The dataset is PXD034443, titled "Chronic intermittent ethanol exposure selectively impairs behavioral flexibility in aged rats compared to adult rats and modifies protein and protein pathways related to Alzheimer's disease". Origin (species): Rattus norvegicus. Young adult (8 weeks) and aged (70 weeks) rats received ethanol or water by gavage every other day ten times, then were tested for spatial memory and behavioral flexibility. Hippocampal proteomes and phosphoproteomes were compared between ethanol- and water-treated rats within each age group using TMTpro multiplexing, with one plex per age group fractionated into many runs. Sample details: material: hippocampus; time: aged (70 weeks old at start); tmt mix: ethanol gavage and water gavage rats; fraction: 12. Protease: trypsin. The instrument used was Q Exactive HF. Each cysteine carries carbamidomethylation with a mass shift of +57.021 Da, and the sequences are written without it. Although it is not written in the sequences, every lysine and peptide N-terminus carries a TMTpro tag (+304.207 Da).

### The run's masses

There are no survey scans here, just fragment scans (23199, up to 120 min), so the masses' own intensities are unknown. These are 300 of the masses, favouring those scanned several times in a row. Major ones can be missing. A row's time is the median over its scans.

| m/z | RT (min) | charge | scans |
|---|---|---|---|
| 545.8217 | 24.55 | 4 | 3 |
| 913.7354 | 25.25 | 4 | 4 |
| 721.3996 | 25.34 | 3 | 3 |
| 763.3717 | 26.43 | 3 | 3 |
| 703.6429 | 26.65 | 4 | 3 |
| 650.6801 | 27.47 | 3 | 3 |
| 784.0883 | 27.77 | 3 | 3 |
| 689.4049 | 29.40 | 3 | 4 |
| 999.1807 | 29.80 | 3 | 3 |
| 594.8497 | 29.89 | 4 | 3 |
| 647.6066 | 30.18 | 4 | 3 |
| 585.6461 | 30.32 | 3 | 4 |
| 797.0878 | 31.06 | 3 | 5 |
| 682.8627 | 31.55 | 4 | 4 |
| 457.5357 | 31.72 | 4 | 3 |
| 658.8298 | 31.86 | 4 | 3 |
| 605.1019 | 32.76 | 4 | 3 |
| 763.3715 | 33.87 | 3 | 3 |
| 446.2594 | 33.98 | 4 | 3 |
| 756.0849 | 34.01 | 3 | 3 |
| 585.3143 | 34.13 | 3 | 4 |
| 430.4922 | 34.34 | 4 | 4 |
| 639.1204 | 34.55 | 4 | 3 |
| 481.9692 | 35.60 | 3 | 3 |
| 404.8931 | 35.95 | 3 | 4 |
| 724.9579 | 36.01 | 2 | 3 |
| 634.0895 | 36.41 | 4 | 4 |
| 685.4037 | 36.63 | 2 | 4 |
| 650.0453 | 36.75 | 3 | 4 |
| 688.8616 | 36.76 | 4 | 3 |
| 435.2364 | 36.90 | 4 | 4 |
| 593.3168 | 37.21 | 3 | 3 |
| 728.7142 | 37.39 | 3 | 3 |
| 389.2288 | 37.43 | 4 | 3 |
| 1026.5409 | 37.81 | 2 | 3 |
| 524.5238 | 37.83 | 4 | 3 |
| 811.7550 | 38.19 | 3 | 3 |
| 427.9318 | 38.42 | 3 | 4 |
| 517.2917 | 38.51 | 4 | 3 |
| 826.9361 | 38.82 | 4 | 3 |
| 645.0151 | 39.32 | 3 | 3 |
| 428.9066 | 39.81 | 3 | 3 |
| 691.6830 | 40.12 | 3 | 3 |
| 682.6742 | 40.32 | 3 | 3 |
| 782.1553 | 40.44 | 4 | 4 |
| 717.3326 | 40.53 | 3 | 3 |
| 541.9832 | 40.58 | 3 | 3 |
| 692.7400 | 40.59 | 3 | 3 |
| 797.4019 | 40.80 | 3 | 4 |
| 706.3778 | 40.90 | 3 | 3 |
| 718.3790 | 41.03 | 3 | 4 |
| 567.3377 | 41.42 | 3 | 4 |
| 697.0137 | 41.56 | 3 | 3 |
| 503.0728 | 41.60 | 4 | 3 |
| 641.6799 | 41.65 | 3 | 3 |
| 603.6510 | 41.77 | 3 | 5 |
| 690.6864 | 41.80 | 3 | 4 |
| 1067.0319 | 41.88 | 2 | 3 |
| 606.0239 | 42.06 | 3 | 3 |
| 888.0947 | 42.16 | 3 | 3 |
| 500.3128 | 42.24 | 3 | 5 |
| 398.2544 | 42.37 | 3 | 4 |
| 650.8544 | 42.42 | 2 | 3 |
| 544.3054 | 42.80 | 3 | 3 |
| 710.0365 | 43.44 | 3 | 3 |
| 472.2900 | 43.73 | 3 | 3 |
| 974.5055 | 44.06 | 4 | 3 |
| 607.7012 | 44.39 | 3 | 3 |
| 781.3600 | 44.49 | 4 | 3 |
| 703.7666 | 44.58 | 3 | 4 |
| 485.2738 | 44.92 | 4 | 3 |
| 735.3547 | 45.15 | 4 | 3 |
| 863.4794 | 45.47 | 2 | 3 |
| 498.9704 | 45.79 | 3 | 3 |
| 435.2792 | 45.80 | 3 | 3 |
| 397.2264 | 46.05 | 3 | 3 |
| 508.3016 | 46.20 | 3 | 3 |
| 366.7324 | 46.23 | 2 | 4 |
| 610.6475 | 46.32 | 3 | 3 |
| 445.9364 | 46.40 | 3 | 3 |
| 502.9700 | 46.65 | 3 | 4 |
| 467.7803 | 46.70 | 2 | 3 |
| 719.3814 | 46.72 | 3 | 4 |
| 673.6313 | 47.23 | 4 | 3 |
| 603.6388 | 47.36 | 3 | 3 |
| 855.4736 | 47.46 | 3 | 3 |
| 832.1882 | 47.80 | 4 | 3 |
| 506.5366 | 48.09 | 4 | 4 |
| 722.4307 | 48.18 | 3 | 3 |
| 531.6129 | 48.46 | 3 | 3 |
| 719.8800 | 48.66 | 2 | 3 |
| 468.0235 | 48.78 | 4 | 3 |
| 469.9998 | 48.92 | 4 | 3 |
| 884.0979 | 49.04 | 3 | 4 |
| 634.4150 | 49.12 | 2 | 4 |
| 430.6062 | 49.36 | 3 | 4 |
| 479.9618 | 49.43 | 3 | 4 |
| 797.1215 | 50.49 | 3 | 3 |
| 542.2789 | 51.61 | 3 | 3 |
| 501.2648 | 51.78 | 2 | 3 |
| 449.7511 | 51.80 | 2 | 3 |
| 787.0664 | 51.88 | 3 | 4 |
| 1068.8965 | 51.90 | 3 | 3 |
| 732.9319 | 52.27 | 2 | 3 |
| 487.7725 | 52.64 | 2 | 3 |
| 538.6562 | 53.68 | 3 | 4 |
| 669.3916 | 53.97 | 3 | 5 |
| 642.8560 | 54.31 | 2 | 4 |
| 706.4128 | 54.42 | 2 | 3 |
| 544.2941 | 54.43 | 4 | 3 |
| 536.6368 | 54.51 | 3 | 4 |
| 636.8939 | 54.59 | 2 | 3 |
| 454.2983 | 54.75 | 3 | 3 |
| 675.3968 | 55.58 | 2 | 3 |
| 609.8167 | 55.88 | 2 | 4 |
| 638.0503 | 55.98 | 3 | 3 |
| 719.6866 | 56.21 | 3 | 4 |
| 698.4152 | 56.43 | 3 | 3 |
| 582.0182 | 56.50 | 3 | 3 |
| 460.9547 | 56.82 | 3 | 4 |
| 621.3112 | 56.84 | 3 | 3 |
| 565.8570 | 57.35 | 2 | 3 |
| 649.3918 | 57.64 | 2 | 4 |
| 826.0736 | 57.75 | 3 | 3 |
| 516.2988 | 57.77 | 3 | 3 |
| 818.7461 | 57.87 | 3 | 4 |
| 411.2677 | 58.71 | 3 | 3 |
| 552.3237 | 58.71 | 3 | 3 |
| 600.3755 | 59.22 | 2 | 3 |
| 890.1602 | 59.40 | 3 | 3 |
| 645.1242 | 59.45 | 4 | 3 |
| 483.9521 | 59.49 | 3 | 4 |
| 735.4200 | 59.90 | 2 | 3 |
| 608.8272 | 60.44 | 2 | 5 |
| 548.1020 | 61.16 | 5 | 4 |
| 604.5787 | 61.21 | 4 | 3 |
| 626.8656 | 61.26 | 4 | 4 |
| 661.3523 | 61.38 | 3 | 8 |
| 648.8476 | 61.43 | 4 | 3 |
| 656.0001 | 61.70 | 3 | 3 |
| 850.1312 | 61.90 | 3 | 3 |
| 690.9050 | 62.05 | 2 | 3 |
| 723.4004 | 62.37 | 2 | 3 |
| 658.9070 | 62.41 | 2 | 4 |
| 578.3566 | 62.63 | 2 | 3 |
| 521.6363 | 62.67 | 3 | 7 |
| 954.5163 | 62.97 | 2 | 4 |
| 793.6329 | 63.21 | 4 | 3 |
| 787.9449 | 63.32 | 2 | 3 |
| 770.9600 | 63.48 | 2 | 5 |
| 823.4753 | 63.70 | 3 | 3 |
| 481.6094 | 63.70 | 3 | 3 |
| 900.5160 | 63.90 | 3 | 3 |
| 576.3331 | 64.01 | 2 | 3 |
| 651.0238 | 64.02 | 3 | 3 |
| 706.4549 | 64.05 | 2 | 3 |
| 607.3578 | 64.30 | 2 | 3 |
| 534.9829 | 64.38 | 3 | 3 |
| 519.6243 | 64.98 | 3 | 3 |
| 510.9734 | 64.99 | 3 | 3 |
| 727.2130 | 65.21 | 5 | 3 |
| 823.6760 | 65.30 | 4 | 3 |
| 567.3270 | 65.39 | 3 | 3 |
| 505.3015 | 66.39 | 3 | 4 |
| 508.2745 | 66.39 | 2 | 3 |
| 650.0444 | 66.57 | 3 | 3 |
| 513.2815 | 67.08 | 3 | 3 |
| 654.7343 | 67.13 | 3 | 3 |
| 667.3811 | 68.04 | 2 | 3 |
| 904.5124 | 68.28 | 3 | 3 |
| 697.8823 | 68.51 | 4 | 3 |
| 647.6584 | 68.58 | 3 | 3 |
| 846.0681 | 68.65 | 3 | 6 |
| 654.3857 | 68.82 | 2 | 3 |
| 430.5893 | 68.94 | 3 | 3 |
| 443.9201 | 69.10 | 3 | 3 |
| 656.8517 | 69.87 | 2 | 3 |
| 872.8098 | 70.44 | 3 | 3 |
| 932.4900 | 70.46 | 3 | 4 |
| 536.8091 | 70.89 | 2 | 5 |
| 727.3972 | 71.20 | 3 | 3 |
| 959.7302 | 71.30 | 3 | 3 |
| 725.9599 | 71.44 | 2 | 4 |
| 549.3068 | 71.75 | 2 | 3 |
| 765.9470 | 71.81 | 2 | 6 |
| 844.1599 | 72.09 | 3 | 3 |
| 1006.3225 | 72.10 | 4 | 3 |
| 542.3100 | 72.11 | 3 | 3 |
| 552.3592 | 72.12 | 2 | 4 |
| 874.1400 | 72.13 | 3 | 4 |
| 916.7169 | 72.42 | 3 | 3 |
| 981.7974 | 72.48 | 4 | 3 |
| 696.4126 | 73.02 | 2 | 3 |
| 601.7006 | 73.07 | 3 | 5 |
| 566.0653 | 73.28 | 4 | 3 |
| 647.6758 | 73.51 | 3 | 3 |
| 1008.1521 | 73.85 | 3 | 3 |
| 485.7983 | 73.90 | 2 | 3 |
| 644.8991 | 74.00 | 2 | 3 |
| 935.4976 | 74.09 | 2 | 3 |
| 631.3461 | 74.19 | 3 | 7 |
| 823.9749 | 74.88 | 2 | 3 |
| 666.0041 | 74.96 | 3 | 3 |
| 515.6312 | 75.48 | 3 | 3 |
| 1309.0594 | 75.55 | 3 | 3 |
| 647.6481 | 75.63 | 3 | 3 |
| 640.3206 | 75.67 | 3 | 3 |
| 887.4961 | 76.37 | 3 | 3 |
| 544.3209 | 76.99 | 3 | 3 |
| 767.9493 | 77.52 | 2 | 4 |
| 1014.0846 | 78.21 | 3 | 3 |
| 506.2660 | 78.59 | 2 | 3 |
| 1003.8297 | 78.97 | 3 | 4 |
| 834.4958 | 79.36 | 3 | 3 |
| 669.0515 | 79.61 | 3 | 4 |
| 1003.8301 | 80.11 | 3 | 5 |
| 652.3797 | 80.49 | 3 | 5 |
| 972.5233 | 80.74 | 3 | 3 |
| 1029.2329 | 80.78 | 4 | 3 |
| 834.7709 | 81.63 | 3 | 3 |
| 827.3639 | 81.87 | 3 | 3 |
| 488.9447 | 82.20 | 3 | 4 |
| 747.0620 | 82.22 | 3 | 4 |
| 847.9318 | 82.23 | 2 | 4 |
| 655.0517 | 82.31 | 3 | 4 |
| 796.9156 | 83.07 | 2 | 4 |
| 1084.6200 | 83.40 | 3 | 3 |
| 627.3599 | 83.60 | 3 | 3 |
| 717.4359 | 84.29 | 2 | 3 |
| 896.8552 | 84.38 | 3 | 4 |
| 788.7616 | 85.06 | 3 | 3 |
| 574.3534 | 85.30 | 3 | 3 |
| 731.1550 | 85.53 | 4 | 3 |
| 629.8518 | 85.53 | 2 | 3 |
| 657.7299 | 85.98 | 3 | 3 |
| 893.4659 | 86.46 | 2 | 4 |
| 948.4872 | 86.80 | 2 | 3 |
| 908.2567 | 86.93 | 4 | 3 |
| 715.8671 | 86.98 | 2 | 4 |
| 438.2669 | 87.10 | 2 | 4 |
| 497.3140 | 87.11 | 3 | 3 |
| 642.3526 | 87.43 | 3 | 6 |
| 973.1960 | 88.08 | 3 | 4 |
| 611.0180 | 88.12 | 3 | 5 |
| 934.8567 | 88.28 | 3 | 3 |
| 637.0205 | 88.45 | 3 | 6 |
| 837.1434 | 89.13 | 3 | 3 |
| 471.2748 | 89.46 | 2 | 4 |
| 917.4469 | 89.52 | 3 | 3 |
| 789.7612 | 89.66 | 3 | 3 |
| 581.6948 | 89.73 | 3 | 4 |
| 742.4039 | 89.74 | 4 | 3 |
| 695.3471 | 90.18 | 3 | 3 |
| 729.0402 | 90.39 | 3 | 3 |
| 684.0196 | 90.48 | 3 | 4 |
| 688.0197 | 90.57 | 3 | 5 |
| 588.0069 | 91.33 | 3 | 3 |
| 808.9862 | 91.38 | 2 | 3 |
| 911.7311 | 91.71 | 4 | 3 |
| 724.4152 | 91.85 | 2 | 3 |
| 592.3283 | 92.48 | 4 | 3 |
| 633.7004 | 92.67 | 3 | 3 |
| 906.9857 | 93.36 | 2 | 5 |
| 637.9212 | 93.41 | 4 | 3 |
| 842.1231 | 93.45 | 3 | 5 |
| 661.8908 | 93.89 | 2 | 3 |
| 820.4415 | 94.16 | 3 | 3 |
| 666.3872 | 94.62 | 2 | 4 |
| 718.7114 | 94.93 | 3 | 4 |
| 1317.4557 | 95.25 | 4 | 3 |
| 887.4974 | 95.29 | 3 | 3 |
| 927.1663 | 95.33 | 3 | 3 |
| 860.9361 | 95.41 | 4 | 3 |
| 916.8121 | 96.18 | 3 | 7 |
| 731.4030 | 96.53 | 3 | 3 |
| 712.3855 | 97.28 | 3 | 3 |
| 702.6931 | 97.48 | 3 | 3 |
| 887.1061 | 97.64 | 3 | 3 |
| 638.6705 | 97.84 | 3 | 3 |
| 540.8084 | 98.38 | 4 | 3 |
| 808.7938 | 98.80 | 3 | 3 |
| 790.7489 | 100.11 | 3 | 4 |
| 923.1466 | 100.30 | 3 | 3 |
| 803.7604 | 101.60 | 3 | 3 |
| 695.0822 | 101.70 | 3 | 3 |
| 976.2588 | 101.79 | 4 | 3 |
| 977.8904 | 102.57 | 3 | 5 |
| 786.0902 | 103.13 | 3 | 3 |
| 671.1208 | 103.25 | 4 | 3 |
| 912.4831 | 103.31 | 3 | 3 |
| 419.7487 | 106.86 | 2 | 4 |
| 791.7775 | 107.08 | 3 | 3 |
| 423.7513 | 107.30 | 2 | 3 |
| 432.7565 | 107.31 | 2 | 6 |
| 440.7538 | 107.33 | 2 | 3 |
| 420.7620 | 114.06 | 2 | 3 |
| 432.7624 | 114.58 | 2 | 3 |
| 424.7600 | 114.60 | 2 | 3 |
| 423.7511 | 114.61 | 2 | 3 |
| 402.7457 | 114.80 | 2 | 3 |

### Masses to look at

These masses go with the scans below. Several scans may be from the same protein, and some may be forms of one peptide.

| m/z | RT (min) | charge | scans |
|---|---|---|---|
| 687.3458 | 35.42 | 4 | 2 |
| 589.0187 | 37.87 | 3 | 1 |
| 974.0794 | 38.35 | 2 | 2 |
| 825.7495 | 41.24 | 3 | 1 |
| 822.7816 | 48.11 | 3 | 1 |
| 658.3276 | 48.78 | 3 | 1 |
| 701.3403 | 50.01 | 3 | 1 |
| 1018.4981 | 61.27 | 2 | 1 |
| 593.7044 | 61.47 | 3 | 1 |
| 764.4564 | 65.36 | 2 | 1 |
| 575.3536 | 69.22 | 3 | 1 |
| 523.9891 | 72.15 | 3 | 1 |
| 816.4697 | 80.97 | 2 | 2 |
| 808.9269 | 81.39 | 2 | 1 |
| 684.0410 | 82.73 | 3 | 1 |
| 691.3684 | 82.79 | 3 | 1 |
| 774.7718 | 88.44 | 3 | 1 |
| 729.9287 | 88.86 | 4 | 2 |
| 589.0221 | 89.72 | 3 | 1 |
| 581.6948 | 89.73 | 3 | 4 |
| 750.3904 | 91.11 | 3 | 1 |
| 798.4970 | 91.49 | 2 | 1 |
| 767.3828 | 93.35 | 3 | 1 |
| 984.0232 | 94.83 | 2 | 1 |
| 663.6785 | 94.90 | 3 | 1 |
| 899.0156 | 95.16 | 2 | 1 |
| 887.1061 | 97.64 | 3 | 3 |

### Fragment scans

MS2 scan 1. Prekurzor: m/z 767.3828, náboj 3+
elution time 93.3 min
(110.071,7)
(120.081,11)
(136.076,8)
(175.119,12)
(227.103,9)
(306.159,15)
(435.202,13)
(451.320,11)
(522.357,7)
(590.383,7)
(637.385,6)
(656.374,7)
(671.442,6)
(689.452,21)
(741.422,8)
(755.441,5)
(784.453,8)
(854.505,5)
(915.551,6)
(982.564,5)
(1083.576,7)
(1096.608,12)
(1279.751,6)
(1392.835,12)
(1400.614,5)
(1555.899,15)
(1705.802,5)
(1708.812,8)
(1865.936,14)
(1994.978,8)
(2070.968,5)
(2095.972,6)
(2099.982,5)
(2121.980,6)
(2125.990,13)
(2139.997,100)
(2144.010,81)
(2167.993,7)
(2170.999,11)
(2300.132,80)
Peptide matches:
1. GFFVQPTVFSNVTDEMR and a sodium ion in place of a proton (+21.982 Da), position not fixed by the fragments (40%)
Protein: Aldehyde dehydrogenase 1A1 (Aldh1a1, P51647) (or a close relative), if the peptide is right
Marked peaks: immonium F (120.081), y1 (175.119), y2 (306.159), y3 (435.202), b3 (656.374), b4 (755.441), y12-NH3 (1400.614), b14 (1865.936), b15 (1994.978), precursor (2300.132)

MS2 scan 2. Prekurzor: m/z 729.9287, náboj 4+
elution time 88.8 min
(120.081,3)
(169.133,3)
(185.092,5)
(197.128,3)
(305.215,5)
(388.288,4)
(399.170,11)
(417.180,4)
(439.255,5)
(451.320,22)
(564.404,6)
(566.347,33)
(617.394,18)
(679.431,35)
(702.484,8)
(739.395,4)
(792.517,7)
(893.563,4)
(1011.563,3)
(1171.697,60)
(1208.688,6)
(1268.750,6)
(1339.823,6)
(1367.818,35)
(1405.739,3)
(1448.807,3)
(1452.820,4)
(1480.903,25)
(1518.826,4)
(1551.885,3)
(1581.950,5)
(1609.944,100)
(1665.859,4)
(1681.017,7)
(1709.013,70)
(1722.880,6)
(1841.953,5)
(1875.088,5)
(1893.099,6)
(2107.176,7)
Peptide matches:
1. FSAEKPVIEVPSMTILDK (99%)
Protein: Volume-regulated anion channel subunit LRRC8D (Lrrc8d, Q5U308)
Marked peaks: immonium F (120.081), internal PV-CO (169.133), internal PS (185.092), internal PV (197.128), cleaved tag (305.215), internal PSMT (417.180), internal PVIE (439.255), y1 (451.320), y2 (566.347), y3 (679.431), b4 (739.395), y4 (792.517), y5 (893.563), b5 (1171.697), y8 (1208.688), b6 (1268.750), a7 (1339.823), b7 (1367.818), b8 (1480.903), a9 (1581.950), b9 (1609.944), a10 (1681.017), b10 (1709.013), b12-H2O (1875.088), b12 (1893.099), b14-H2O (2107.176)

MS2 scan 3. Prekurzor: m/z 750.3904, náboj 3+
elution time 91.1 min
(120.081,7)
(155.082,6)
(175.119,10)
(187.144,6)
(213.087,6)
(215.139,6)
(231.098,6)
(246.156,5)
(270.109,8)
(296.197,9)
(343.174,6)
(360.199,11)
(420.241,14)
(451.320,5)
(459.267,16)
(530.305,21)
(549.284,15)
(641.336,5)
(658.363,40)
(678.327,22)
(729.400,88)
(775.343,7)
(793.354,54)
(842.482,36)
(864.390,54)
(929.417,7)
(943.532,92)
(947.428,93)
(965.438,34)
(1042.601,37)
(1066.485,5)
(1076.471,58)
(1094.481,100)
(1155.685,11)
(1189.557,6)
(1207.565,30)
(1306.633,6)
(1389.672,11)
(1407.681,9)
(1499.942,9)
Peptide matches:
1. N[Deamidated]EEDATELVTLAQAVNAR (99%)
Protein: Ubiquitin-like modifier-activating enzyme 1 (Uba1, Q5U300)
Marked peaks: y1 (175.119), internal TL-CO (187.144), internal TE-H2O (213.087), internal TL (215.139), internal TE (231.098), y2 (246.156), y3-NH3 (343.174), y3 (360.199), b1 (420.241), y4 (459.267), y5 (530.305), b2 (549.284), y6-NH3 (641.336), y6 (658.363), b3 (678.327), y7 (729.400), b4-H2O (775.343), b4 (793.354), y8 (842.482), b5 (864.390), y9 (943.532), b6-H2O (947.428), b6 (965.438), y10 (1042.601), a7 (1066.485), b7-H2O (1076.471), b7 (1094.481), y11 (1155.685), b8-H2O (1189.557), b8 (1207.565), b9 (1306.633), b10-H2O (1389.672), b10 (1407.681)

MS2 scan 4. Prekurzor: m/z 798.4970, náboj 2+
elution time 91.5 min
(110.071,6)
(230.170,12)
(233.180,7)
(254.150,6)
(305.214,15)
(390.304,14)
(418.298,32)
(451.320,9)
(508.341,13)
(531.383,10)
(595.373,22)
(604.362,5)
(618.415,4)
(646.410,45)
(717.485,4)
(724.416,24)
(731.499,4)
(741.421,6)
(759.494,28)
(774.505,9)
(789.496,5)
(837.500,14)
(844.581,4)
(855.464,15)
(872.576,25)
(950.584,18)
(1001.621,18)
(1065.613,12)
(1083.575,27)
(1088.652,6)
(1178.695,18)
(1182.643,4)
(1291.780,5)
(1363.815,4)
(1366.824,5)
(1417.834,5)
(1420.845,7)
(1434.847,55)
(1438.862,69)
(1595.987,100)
Peptide matches:
1. ILDLIESGK (99%)
Protein: Aldehyde dehydrogenase 1A1 (Aldh1a1, P51647) (or a close relative)
Marked peaks: cleaved tag (305.214), a1 (390.304), b1 (418.298), y1 (451.320), y2 (508.341), b2 (531.383), y3 (595.373), a3 (618.415), b3 (646.410), y4 (724.416), a4 (731.499), b4 (759.494), precursor-H2O++ (789.496), y5 (837.500), a5 (844.581), b5 (872.576), y6 (950.584), b6 (1001.621), y7 (1065.613), b7 (1088.652), y8 (1178.695), precursor (1595.987)

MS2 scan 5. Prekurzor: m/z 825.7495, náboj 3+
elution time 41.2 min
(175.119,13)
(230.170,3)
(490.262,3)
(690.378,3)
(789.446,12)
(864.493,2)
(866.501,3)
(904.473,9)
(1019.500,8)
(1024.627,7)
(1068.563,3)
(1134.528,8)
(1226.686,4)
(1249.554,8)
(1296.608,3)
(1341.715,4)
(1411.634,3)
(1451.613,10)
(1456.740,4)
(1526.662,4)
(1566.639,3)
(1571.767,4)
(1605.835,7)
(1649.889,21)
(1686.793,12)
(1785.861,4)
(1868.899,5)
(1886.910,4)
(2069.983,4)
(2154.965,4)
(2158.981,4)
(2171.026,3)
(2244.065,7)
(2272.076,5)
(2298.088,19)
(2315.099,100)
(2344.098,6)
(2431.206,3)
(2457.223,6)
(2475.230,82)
Peptide matches:
1. TAKDSDDDDDVTVTVDR (99%)
Protein: Syntaxin-1A (Stx1a, P32851)
Marked peaks: y1 (175.119), y4 (490.262), y6 (690.378), y7 (789.446), y8 (904.473), y9 (1019.500), b4 (1024.627), y10 (1134.528), b6 (1226.686), y11 (1249.554), b7 (1341.715), y13 (1451.613), b8 (1456.740), y14 (1566.639), b9 (1571.767), b10 (1686.793), b11 (1785.861), b12-H2O (1868.899), b12 (1886.910), y16 (2069.983), precursor (2475.230)

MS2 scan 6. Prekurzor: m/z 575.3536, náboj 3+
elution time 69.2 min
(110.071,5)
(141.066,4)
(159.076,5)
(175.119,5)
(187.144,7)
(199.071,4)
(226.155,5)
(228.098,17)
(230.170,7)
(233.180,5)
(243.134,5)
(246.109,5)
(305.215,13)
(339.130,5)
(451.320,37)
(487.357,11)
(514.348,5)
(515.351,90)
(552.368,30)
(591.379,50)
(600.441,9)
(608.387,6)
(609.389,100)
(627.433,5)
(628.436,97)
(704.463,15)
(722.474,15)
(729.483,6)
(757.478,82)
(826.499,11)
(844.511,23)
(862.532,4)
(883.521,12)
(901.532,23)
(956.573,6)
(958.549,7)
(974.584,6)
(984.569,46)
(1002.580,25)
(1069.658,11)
Peptide matches:
1. PLLESGTLGTK (99%)
Protein: Ubiquitin-like modifier-activating enzyme 1 (Uba1, Q5U300)
Marked peaks: internal GT-H2O (141.066), internal GT (159.076), internal SGT-H2O (228.098), internal LE (243.134), internal SGT (246.109), cleaved tag (305.215), y1 (451.320), a2 (487.357), b2 (515.351), y2 (552.368), y3-H2O (591.379), a3 (600.441), y3 (609.389), b3 (628.436), y4-H2O (704.463), y4 (722.474), a4 (729.483), b4 (757.478), b5-H2O (826.499), b5 (844.511), y6-H2O (862.532), b6-H2O (883.521), b6 (901.532), a7 (974.584), b7-H2O (984.569), b7 (1002.580)

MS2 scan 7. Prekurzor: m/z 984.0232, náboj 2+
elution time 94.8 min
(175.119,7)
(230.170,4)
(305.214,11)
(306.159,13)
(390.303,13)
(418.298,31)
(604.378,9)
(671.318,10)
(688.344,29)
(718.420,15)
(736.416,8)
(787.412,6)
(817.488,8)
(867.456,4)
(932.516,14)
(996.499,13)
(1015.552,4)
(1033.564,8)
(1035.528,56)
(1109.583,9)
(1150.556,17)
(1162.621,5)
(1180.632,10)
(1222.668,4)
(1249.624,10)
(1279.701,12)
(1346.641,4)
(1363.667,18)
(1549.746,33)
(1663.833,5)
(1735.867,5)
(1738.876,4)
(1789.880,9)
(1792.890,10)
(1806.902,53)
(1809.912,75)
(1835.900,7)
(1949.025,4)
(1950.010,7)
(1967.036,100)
Peptide matches:
1. LWNVDTFVPVGEMR (99%)
Protein: Kinesin family member 21A (Kif21a, D4A1V5)
Marked peaks: y1 (175.119), cleaved tag (305.214), y2 (306.159), a1 (390.303), b1 (418.298), b2 (604.378), y6-NH3 (671.318), y6 (688.344), b3 (718.420), y7 (787.412), b4 (817.488), b5 (932.516), b6-H2O (1015.552), b6 (1033.564), y9 (1035.528), y10 (1150.556), b7-H2O (1162.621), b7 (1180.632), y11 (1249.624), b8 (1279.701), y12-NH3 (1346.641), y12 (1363.667), y13 (1549.746), precursor (1967.036)

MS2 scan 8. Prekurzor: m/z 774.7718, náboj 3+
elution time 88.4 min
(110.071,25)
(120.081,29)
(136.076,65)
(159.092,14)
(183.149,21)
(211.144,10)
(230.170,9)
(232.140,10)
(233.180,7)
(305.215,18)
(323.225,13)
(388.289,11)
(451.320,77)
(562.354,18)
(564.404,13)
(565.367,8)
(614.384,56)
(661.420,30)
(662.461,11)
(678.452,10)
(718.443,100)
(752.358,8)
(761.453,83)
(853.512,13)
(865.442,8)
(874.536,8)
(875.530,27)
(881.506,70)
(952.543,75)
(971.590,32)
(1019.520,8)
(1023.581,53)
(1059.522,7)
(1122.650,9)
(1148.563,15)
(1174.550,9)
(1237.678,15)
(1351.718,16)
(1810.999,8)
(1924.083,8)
Peptide matches:
1. SLGVGYAAVDNPIFYK (99%)
Protein: proton-translocating NAD(P)(+) transhydrogenase (Nnt, A0A8I6A0P0)
Marked peaks: immonium F (120.081), immonium Y (136.076), internal PI-CO (183.149), internal PI (211.144), cleaved tag (305.215), y1 (451.320), b3 (562.354), y2 (614.384), b4 (661.420), b5 (718.443), y3 (761.453), a6 (853.512), y4 (874.536), b6 (881.506), b7 (952.543), y5 (971.590), b8 (1023.581), b9 (1122.650), b10 (1237.678), b11 (1351.718)

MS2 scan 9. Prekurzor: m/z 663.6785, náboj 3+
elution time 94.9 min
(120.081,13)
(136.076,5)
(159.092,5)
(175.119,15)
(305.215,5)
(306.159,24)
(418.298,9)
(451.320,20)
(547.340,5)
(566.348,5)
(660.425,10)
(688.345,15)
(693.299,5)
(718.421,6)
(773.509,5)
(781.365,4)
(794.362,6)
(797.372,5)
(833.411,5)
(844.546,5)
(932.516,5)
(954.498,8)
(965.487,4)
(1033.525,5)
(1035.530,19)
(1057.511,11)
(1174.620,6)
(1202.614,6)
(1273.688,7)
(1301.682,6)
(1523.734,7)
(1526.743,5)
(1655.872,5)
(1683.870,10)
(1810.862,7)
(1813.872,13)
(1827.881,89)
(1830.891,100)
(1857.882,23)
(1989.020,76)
Relative to scan 7, this peptide measures about 21.98 Da heavier. The peaks in common include that scan's b1, b3, y1, y2, y6 and y9. Shifted by that mass: scan 7's b5 to 954.498, b7 to 1202.614, b8 to 1301.682.
Peptide matches:
1. LWNVDTFVPVGEMR and a sodium ion in place of a proton (+21.982 Da), position not fixed by the fragments (90%)
Protein: Kinesin family member 21A (Kif21a, D4A1V5)
Marked peaks: immonium F (120.081), immonium W (159.092), y1 (175.119), cleaved tag (305.215), y2 (306.159), b1 (418.298), y6 (688.345), b3 (718.421), b5 (954.498), y9 (1035.530), a7 (1174.620), b7 (1202.614), a8 (1273.688), b8 (1301.682), a12 (1655.872), b12 (1683.870), precursor (1989.020)

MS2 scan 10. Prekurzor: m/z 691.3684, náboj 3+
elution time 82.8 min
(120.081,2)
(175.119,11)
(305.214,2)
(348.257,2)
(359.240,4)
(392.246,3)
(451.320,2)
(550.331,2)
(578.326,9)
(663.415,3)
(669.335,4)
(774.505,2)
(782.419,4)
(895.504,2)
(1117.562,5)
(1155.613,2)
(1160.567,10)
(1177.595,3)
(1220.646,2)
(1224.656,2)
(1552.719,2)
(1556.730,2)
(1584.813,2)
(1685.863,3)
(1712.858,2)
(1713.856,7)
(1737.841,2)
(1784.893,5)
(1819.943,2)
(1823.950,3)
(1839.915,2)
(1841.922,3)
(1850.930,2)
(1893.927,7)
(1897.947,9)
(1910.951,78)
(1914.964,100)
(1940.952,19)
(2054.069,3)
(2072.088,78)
Peptide matches:
1. GFCLIPQQSINEAIR and a sodium ion in place of a proton (+21.982 Da), position not fixed by the fragments (40%)
Protein: Glutamate receptor 1 (Gria1, P19490), if the peptide is right
Marked peaks: immonium F (120.081), y1 (175.119), cleaved tag (305.214), y3 (359.240), b3 (669.335), b4 (782.419), b5 (895.504), y10-NH3 (1160.567), y10 (1177.595), a12 (1685.863), b12 (1713.856), b13 (1784.893), precursor (2072.088)

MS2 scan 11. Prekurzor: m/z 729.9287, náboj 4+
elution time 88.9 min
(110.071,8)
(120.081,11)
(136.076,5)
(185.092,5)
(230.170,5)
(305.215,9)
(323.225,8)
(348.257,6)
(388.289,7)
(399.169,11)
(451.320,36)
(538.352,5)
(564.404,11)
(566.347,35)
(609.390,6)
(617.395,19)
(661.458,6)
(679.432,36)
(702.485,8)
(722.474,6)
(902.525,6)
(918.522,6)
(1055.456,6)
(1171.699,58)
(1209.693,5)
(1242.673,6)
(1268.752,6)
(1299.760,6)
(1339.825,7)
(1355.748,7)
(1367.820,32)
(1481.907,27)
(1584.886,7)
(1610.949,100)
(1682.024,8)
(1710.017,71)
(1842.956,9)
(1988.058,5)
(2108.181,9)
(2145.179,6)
Same precursor as scan 2 and at about the same time. The peaks in common include that scan's b5, b6, b7, y1, y2 and y3.
Peptide matches:
1. FSAEKPVIEVPSMTILDK (90%)
Protein: Volume-regulated anion channel subunit LRRC8D (Lrrc8d, Q5U308)
Marked peaks: immonium F (120.081), cleaved tag (305.215), y1 (451.320), y2 (566.347), y3 (679.432), b5 (1171.699), b6 (1268.752), a7 (1339.825), b7 (1367.820)

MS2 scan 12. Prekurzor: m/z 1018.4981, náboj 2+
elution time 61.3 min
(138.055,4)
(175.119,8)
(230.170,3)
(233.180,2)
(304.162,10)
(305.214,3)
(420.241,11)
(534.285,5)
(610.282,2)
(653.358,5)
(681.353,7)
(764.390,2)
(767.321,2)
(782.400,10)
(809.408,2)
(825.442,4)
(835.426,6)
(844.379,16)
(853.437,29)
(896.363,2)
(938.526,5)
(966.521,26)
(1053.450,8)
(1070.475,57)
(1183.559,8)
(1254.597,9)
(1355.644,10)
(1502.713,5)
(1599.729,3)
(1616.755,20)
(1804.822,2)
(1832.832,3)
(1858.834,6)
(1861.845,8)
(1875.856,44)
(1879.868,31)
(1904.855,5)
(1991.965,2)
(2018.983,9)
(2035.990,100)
Peptide matches:
1. DNFTAIPEGTN[Ammonia-loss]GVEER (65%)
Protein: Dihydropyrimidinase-related protein 3 (Dpysl3, Q62952), if the peptide is right
Marked peaks: y1 (175.119), y2 (304.162), cleaved tag (305.214), b1 (420.241), b2 (534.285), a3 (653.358), b3 (681.353), b4-H2O (764.390), b4 (782.400), a5 (825.442), b5-H2O (835.426), y8 (844.379), b5 (853.437), a6 (938.526), b6 (966.521), y10-NH3 (1053.450), y10 (1070.475), y11 (1183.559), y12 (1254.597), y13 (1355.644), y14 (1502.713), y15-NH3 (1599.729), y15 (1616.755), precursor (2035.990)

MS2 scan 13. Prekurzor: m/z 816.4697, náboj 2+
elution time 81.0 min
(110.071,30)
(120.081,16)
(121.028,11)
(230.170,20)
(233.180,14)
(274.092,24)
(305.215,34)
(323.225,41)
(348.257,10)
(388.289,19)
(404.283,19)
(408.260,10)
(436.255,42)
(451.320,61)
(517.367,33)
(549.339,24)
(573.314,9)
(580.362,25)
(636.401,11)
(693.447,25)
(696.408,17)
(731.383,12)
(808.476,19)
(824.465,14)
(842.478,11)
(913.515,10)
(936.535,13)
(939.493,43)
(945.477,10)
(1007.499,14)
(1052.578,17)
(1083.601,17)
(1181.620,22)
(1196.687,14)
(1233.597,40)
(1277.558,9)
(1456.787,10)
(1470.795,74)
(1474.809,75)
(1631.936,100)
Peptide matches:
1. MLFQDLEK (99%)
Protein: Glutamate receptor 1 (Gria1, P19490)
Marked peaks: immonium F (120.081), cleaved tag (305.215), a1 (408.260), b1 (436.255), y1 (451.320), b2 (549.339), y2 (580.362), y3 (693.447), b3 (696.408), y4 (808.476), b4 (824.465), y5 (936.535), b5 (939.493), b6 (1052.578), y6 (1083.601), b7 (1181.620), y7 (1196.687), precursor (1631.936)

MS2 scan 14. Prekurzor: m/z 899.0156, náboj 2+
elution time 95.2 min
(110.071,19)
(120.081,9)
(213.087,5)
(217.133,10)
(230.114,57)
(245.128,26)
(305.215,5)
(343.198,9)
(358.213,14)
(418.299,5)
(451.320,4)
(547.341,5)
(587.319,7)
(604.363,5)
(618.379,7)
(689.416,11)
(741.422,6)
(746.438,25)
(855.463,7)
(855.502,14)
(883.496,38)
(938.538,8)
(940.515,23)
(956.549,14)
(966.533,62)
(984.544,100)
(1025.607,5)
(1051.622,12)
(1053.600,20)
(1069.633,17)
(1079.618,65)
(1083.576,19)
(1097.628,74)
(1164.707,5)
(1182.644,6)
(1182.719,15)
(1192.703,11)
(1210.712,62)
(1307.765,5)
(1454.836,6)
Peptide matches:
1. LEAAGHTLIPFLPN (99%)
Protein: Fatty-acid amide hydrolase 1 (Faah, P97612)
Marked peaks: immonium H (110.071), immonium F (120.081), y2-NH3 (213.087), internal PF-CO (217.133), y2 (230.114), internal PF (245.128), cleaved tag (305.215), y3 (343.198), internal IPF (358.213), b1 (418.299), b2 (547.341), y5 (587.319), b3 (618.379), b4 (689.416), b5 (746.438), a6 (855.502), b6 (883.496), a7 (956.549), b7-H2O (966.533), b7 (984.544), a8 (1069.633), b8-H2O (1079.618), b8 (1097.628), a9 (1182.719), b9-H2O (1192.703), b9 (1210.712), b10 (1307.765), b11 (1454.836)

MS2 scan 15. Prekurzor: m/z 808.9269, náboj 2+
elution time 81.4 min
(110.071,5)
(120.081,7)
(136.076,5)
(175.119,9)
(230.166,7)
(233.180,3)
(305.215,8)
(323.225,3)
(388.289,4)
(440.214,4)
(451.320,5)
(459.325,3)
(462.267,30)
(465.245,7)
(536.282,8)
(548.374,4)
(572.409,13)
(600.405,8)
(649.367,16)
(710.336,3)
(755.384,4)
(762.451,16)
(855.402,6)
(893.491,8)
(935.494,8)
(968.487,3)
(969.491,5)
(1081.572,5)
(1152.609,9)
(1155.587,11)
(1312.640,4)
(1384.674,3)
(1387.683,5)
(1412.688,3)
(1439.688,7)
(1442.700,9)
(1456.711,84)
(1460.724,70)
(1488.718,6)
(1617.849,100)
Peptide matches:
1. CAIIMFDVTSR (99%)
Protein: GTP-binding nuclear protein Ran (Ran, P62828) (or a close relative)
Marked peaks: immonium F (120.081), y1 (175.119), cleaved tag (305.215), y4 (462.267), b1 (465.245), b2 (536.282), b3 (649.367), b4 (762.451), y7 (855.402), b5 (893.491), y8 (968.487), y9 (1081.572), y10 (1152.609), b7 (1155.587)

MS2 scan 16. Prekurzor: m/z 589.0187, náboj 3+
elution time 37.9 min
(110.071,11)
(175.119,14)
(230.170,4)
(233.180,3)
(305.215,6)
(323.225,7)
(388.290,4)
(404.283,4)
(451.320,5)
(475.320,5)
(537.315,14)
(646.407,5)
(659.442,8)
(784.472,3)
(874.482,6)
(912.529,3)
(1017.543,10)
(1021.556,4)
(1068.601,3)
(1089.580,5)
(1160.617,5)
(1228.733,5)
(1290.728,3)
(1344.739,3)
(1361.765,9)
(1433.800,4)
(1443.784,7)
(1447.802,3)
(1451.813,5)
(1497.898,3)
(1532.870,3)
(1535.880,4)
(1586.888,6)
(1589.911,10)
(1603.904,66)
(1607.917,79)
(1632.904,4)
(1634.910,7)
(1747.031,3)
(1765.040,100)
Peptide matches:
1. VALAAGSPTRPPPAR (90%)
Protein: Apical junction component 1 homolog (Ajm1, D3ZTF0)
Marked peaks: y1 (175.119), cleaved tag (305.215), b1 (404.283), b2 (475.320), y5 (537.315), b4 (659.442), y8-NH3 (874.482), y11-NH3 (1089.580), y12-NH3 (1160.617), b10 (1228.733), y13 (1290.728), y14-NH3 (1344.739), y14 (1361.765), precursor (1765.040)

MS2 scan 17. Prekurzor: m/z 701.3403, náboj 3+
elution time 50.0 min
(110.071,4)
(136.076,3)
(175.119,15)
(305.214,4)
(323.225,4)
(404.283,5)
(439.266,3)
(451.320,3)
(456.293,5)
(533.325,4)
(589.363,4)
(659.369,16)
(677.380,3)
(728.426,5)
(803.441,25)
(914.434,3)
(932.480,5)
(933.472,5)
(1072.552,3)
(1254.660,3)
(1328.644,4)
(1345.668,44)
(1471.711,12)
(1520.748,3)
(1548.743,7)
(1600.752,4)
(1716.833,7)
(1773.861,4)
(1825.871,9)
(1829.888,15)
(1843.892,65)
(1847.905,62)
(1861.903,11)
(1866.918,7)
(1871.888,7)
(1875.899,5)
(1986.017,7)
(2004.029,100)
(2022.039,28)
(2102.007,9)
Peptide matches:
1. VEGS[Phospho]PCREPSYPALR (99%)
Protein: Apical junction component 1 homolog (Ajm1, D3ZTF0)
Marked peaks: immonium Y (136.076), y1 (175.119), cleaved tag (305.214), b1 (404.283), y4-NH3 (439.266), y4 (456.293), b2 (533.325), b4-H3PO4 (659.369), y7 (803.441), y8 (932.480), b7-H3PO4 (1072.552), y11-NH3 (1328.644), y11 (1345.668), y13-H3PO4 (1471.711), b11-H3PO4 (1548.743), y14-H3PO4 (1600.752), b13-H3PO4 (1716.833), precursor (2102.007)

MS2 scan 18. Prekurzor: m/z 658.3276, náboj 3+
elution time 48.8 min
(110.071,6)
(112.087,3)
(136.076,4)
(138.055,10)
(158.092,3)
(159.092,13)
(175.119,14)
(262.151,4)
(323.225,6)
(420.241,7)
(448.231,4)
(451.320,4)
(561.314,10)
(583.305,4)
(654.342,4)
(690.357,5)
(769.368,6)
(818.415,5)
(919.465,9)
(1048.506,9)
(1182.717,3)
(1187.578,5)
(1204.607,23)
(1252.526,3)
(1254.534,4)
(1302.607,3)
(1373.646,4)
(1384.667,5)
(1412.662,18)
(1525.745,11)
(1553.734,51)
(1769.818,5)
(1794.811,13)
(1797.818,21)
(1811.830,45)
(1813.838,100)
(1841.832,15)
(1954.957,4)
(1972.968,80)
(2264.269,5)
Peptide matches:
1. DYADRETQELWSR (99%)
Protein: protein-ribulosamine 3-kinase (Fn3k, D3ZZU8)
Marked peaks: immonium R-NH3 (112.087), immonium Y (136.076), y1-NH3 (158.092), immonium W (159.092), y1 (175.119), y2 (262.151), b1 (420.241), y3 (448.231), y4 (561.314), b2 (583.305), b3 (654.342), y5 (690.357), b4 (769.368), y6 (818.415), y7 (919.465), y8 (1048.506), y9-NH3 (1187.578), y9 (1204.607), y10-NH3 (1302.607), y11-NH3 (1373.646), a9 (1384.667), b9 (1412.662), b10 (1525.745), y12 (1553.734), precursor (1972.968)

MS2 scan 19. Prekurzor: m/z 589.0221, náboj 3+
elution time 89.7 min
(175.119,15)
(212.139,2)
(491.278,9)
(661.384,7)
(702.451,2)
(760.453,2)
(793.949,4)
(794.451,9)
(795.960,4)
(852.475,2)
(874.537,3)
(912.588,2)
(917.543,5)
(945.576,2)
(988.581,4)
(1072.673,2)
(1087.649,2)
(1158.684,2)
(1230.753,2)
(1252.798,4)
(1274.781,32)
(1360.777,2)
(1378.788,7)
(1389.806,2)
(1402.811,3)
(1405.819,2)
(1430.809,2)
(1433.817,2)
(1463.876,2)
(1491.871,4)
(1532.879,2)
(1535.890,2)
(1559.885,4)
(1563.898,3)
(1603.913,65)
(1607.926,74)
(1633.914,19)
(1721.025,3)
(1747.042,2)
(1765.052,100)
Peptide matches: unknown

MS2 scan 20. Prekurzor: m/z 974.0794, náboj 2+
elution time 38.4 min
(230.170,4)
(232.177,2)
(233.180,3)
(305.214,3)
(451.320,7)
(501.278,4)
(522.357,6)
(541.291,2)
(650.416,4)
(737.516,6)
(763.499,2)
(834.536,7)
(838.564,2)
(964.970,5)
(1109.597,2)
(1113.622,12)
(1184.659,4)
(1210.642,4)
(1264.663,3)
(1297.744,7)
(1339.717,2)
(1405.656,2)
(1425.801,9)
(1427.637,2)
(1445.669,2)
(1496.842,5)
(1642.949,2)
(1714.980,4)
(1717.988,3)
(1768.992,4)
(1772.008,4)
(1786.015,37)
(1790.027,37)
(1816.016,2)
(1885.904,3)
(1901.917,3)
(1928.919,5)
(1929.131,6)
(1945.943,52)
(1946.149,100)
Peptide matches:
1. KTCDALQAK (99%)
Protein: proton-translocating NAD(P)(+) transhydrogenase (Nnt, A0A8I6A0P0)
Marked peaks: cleaved tag (305.214), y1 (451.320), y2 (522.357), y3 (650.416), b1 (737.516), y4 (763.499), y5 (834.536), b2 (838.564), y7 (1109.597), b4 (1113.622), b5 (1184.659), y8 (1210.642), b6 (1297.744), b7 (1425.801), b8 (1496.842)

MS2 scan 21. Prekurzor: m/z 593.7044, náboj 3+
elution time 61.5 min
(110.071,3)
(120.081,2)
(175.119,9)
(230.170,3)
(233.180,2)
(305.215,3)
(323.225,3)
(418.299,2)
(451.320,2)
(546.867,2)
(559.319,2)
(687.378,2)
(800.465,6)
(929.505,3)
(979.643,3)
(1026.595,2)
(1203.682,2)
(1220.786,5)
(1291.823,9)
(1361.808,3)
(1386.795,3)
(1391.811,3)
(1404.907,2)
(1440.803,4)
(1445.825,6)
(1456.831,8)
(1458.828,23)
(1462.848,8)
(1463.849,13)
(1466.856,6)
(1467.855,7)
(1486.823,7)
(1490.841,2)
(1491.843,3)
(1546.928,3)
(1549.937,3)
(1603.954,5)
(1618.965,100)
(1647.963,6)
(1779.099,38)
Peptide matches:
1. LKELQAIAER (99%)
Protein: Voltage-gated potassium channel subunit beta-2 (Kcnab2, P62483)
Marked peaks: y1 (175.119), cleaved tag (305.215), b1 (418.299), b4++ (546.867), y5 (559.319), y6 (687.378), y7 (800.465), y8 (929.505), b3 (979.643), b5 (1220.786), b6 (1291.823), y9 (1361.808), b7 (1404.907), precursor (1779.099)

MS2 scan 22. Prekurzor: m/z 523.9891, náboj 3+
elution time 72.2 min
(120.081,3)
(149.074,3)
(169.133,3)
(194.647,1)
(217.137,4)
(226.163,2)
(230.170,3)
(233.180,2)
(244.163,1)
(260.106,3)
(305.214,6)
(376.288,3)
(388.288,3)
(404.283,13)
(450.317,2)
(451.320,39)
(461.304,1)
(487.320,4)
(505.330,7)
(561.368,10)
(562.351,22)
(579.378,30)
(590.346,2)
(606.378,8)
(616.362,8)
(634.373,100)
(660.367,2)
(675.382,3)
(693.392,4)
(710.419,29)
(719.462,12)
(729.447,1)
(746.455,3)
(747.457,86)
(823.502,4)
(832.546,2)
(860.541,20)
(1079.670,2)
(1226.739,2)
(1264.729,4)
Peptide matches:
1. VTEIIMQK (99%)
Protein: Kinesin family member 21A (Kif21a, D4A1V5)
Marked peaks: y1++ (226.163), internal MQ (260.106), cleaved tag (305.214), a1 (376.288), b1 (404.283), y1 (451.320), b2-H2O (487.320), b2 (505.330), y2-H2O (561.368), y2-NH3 (562.351), y2 (579.378), a3 (606.378), b3-H2O (616.362), b3 (634.373), y3-NH3 (693.392), y3 (710.419), a4 (719.462), b4-H2O (729.447), b4 (747.457), y4 (823.502), a5 (832.546), b5 (860.541)

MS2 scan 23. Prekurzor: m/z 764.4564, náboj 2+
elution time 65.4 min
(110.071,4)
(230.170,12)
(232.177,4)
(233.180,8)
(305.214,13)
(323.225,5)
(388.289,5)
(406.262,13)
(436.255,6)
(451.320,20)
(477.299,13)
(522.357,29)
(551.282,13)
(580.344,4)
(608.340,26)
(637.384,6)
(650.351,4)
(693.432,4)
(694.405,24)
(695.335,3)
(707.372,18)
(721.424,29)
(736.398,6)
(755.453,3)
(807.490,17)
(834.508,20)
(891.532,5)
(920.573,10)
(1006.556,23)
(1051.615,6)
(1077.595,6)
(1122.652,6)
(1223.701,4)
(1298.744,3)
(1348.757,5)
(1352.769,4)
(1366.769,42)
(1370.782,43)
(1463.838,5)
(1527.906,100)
Peptide matches:
1. TAMLLGDAK (99%)
Protein: proton-translocating NAD(P)(+) transhydrogenase (Nnt, A0A8I6A0P0)
Marked peaks: cleaved tag (305.214), b1 (406.262), y1 (451.320), b2 (477.299), y2 (522.357), a3 (580.344), b3 (608.340), y3 (637.384), a4 (693.432), y4 (694.405), b4 (721.424), precursor-H2O++ (755.453), y5 (807.490), b5 (834.508), b6 (891.532), y6 (920.573), b7 (1006.556), y7 (1051.615), b8 (1077.595), y8 (1122.652), precursor (1527.906)

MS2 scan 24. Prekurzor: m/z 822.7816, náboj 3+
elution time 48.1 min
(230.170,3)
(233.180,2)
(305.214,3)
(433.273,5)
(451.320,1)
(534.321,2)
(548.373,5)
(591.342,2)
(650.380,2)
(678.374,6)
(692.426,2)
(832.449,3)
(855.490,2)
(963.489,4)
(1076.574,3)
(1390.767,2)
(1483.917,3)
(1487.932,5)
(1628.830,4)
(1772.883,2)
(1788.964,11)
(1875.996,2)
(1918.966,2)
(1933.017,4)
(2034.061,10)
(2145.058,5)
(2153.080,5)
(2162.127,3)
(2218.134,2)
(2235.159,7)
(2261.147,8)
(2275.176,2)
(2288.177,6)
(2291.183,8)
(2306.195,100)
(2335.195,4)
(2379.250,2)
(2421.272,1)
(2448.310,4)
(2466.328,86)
Peptide matches:
1. QTGSPGMIYSTR[Dimethyl]YGSPK (85%)
Protein: Voltage-gated potassium channel subunit beta-2 (Kcnab2, P62483)
Marked peaks: cleaved tag (305.214), b1 (433.273), y1 (451.320), b2 (534.321), y2 (548.373), b3 (591.342), a4 (650.380), b4 (678.374), y4 (692.426), b6 (832.449), y5 (855.490), b7 (963.489), b8 (1076.574), y9 (1390.767), y13 (1788.964), y14 (1875.996), b15 (1918.966), y15 (1933.017), y16 (2034.061), precursor (2466.328)

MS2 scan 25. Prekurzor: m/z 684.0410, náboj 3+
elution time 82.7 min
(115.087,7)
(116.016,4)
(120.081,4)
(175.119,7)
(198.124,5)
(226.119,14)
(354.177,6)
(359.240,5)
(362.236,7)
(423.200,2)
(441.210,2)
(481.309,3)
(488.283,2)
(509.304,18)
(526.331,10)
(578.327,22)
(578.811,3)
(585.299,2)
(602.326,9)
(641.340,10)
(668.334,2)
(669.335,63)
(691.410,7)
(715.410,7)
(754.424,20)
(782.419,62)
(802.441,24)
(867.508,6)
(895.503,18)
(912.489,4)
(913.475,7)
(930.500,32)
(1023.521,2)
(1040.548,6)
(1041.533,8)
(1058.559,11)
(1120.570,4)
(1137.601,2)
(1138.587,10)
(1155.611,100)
Peptide matches:
1. GFCLIPQQSINEAIR (99%)
Protein: Glutamate receptor 1 (Gria1, P19490)
Marked peaks: immonium F (120.081), y1 (175.119), internal PQ-CO (198.124), internal PQ (226.119), internal PQQ (354.177), y3 (359.240), b1 (362.236), internal PQQS (441.210), a2 (481.309), y4 (488.283), b2 (509.304), y5-NH3 (585.299), y5 (602.326), a3 (641.340), internal PQQSIN (668.334), b3 (669.335), y6 (715.410), a4 (754.424), b4 (782.419), y7 (802.441), a5 (867.508), b5 (895.503), y8-H2O (912.489), y8-NH3 (913.475), y8 (930.500), y9-H2O (1040.548), y9-NH3 (1041.533), y9 (1058.559), y10-H2O (1137.601), y10-NH3 (1138.587), y10 (1155.611)

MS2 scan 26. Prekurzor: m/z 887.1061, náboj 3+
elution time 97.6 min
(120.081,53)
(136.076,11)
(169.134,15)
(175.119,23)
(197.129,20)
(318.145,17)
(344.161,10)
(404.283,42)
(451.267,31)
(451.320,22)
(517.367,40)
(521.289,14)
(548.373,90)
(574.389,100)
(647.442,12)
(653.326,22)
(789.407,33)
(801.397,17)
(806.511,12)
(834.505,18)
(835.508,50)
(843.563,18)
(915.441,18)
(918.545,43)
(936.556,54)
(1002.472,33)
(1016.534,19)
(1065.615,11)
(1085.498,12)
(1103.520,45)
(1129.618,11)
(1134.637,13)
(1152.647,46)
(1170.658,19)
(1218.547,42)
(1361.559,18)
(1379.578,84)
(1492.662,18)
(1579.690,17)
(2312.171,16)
Peptide matches:
1. VLGPYTFSICDTSNFSDYIR (90%)
Protein: Ubiquitin-like modifier-activating enzyme 1 (Uba1, Q5U300)
Marked peaks: immonium F (120.081), immonium Y (136.076), y1 (175.119), internal GPY (318.145), b1 (404.283), y3 (451.267), b2 (517.367), b3 (574.389), y5 (653.326), a5 (806.511), b5 (834.505), y9-NH3 (1085.498)

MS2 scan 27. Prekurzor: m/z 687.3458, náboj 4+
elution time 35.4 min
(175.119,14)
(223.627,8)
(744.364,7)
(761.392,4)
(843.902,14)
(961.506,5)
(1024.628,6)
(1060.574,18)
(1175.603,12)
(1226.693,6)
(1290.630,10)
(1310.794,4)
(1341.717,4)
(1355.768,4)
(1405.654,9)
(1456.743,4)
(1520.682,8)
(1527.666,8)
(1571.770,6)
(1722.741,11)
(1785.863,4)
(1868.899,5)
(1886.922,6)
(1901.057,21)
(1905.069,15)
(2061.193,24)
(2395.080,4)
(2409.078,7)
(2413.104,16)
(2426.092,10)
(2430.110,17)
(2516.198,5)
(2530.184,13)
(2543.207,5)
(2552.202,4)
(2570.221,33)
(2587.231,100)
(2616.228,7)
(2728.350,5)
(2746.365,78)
Against scan 5, the neutral mass is about 271.13 Da heavier. Shared peaks include that scan's b4, b6, b7, b8, b9, b11, b12 and y1. Moved by the same mass: scan 5's y4 to 761.392 (y6 here), y6 to 961.506 (y8 here), y7 to 1060.574 (y9 here), y8 to 1175.603 (y10 here), y9 to 1290.630 (y11 here).
Peptide matches:
1. TAKDSDDDDDVTVTVDRDR (99%)
Protein: Syntaxin-1A (Stx1a, P32851)
Marked peaks: y1 (175.119), y3++ (223.627), y6-NH3 (744.364), y6 (761.392), b10++ (843.902), y8 (961.506), b4 (1024.628), y9 (1060.574), y10 (1175.603), b6 (1226.693), y11 (1290.630), b7 (1341.717), y12 (1405.654), b8 (1456.743), y13 (1520.682), b9 (1571.770), y15 (1722.741), b11 (1785.863), b12-H2O (1868.899), b12 (1886.922), precursor (2746.365)

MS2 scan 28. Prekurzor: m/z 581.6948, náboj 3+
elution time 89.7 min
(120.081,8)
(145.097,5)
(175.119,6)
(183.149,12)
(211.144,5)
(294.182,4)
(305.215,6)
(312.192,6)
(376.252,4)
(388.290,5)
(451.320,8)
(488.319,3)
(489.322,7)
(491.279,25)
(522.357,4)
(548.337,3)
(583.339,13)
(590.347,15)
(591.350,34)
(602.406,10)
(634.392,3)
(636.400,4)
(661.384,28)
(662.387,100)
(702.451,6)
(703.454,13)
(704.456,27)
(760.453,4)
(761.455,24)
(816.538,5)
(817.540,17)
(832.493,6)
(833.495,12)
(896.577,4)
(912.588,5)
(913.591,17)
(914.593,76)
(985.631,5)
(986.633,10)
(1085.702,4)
Peptide matches:
1. ADVAVAPLTITLVR (99%)
Protein: Glutamate receptor 1 (Gria1, P19490)
Marked peaks: y1 (175.119), cleaved tag (305.215), b1 (376.252), y4 (488.319), b2 (491.279), b3 (590.347), b4 (661.384), y6 (702.451), b5 (760.453), y8 (912.588)

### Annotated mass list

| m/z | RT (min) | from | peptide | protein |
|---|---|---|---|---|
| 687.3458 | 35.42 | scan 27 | TAKDSDDDDDVTVTVDRDR | Stx1a |
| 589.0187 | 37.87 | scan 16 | VALAAGSPTRPPPAR | Ajm1 |
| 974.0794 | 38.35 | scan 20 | KTCDALQAK | Nnt |
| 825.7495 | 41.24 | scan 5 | TAKDSDDDDDVTVTVDR | Stx1a |
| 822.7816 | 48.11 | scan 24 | QTGSPGMIYSTR[Dimethyl]YGSPK | Kcnab2 |
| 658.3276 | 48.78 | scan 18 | DYADRETQELWSR | Fn3k |
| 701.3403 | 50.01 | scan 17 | VEGS[Phospho]PCREPSYPALR | Ajm1 |
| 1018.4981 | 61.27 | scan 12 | DNFTAIPEGTN[Ammonia-loss]GVEER (uncertain) | Dpysl3, if the peptide is right |
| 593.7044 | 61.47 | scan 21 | LKELQAIAER | Kcnab2 |
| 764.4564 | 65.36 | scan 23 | TAMLLGDAK | Nnt |
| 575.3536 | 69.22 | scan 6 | PLLESGTLGTK | Uba1 |
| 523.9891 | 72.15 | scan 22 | VTEIIMQK | Kif21a |
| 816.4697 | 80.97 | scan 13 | MLFQDLEK | Gria1 |
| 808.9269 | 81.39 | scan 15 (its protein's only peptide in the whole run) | CAIIMFDVTSR | Ran (or a close relative) (rests on one peptide) |
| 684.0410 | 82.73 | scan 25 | GFCLIPQQSINEAIR | Gria1 |
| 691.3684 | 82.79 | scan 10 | GFCLIPQQSINEAIR + a sodium ion in place of a proton (+21.982 Da) (site open) (only a guess) | Gria1, if the peptide is right |
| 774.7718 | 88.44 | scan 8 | SLGVGYAAVDNPIFYK | Nnt |
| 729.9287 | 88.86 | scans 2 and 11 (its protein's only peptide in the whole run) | FSAEKPVIEVPSMTILDK | Lrrc8d (rests on one peptide) |
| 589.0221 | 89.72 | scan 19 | unassigned | - |
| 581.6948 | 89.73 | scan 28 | ADVAVAPLTITLVR | Gria1 |
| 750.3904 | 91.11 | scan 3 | N[Deamidated]EEDATELVTLAQAVNAR | Uba1 |
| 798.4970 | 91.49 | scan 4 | ILDLIESGK | Aldh1a1 (or a close relative) |
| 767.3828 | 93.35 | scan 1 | GFFVQPTVFSNVTDEMR and a sodium ion in place of a proton (+21.982 Da), position not fixed by the fragments (only a guess) | Aldh1a1 (or a close relative), if the peptide is right |
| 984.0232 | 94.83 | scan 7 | LWNVDTFVPVGEMR | Kif21a |
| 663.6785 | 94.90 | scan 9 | LWNVDTFVPVGEMR + a sodium ion in place of a proton (+21.982 Da) (site open) | Kif21a |
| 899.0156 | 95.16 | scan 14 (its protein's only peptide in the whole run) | LEAAGHTLIPFLPN | Faah (rests on one peptide) |
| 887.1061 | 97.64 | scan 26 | VLGPYTFSICDTSNFSDYIR | Uba1 |

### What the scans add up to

- Scans 3, 6 and 26: 3 peptides of Ubiquitin-like modifier-activating enzyme 1 (Uba1, Q5U300). These scans cover residues 269-288, 351-368 and 594-604 of its 1058 residues.
- Scans 5 and 27: 2 peptides of Syntaxin-1A (Stx1a, P32851). These scans cover residues 10-28 of its 288 residues.
- Scans 7, 9 and 22: 2 peptides of Kinesin family member 21A (Kif21a, D4A1V5). These scans cover residues 932-939 and 1552-1565 of its 1616 residues.
- Scans 8, 20 and 23: 3 peptides of proton-translocating NAD(P)(+) transhydrogenase (Nnt, A0A8I6A0P0). These scans cover residues 1099-1114 and 1117-1134 of its 1141 residues.
- Scans 13, 25 and 28: 3 peptides of Glutamate receptor 1 (Gria1, P19490). These scans cover residues 187-194, 486-499 and 841-855 of its 907 residues. Scan 10 may belong here too.
- Scans 16 and 17: 2 peptides of Apical junction component 1 homolog (Ajm1, D3ZTF0). These scans cover residues 126-140 and 848-862 of its 974 residues.
- Scans 21 and 24: 2 peptides of Voltage-gated potassium channel subunit beta-2 (Kcnab2, P62483). These scans cover residues 17-33 and 289-298 of its 367 residues.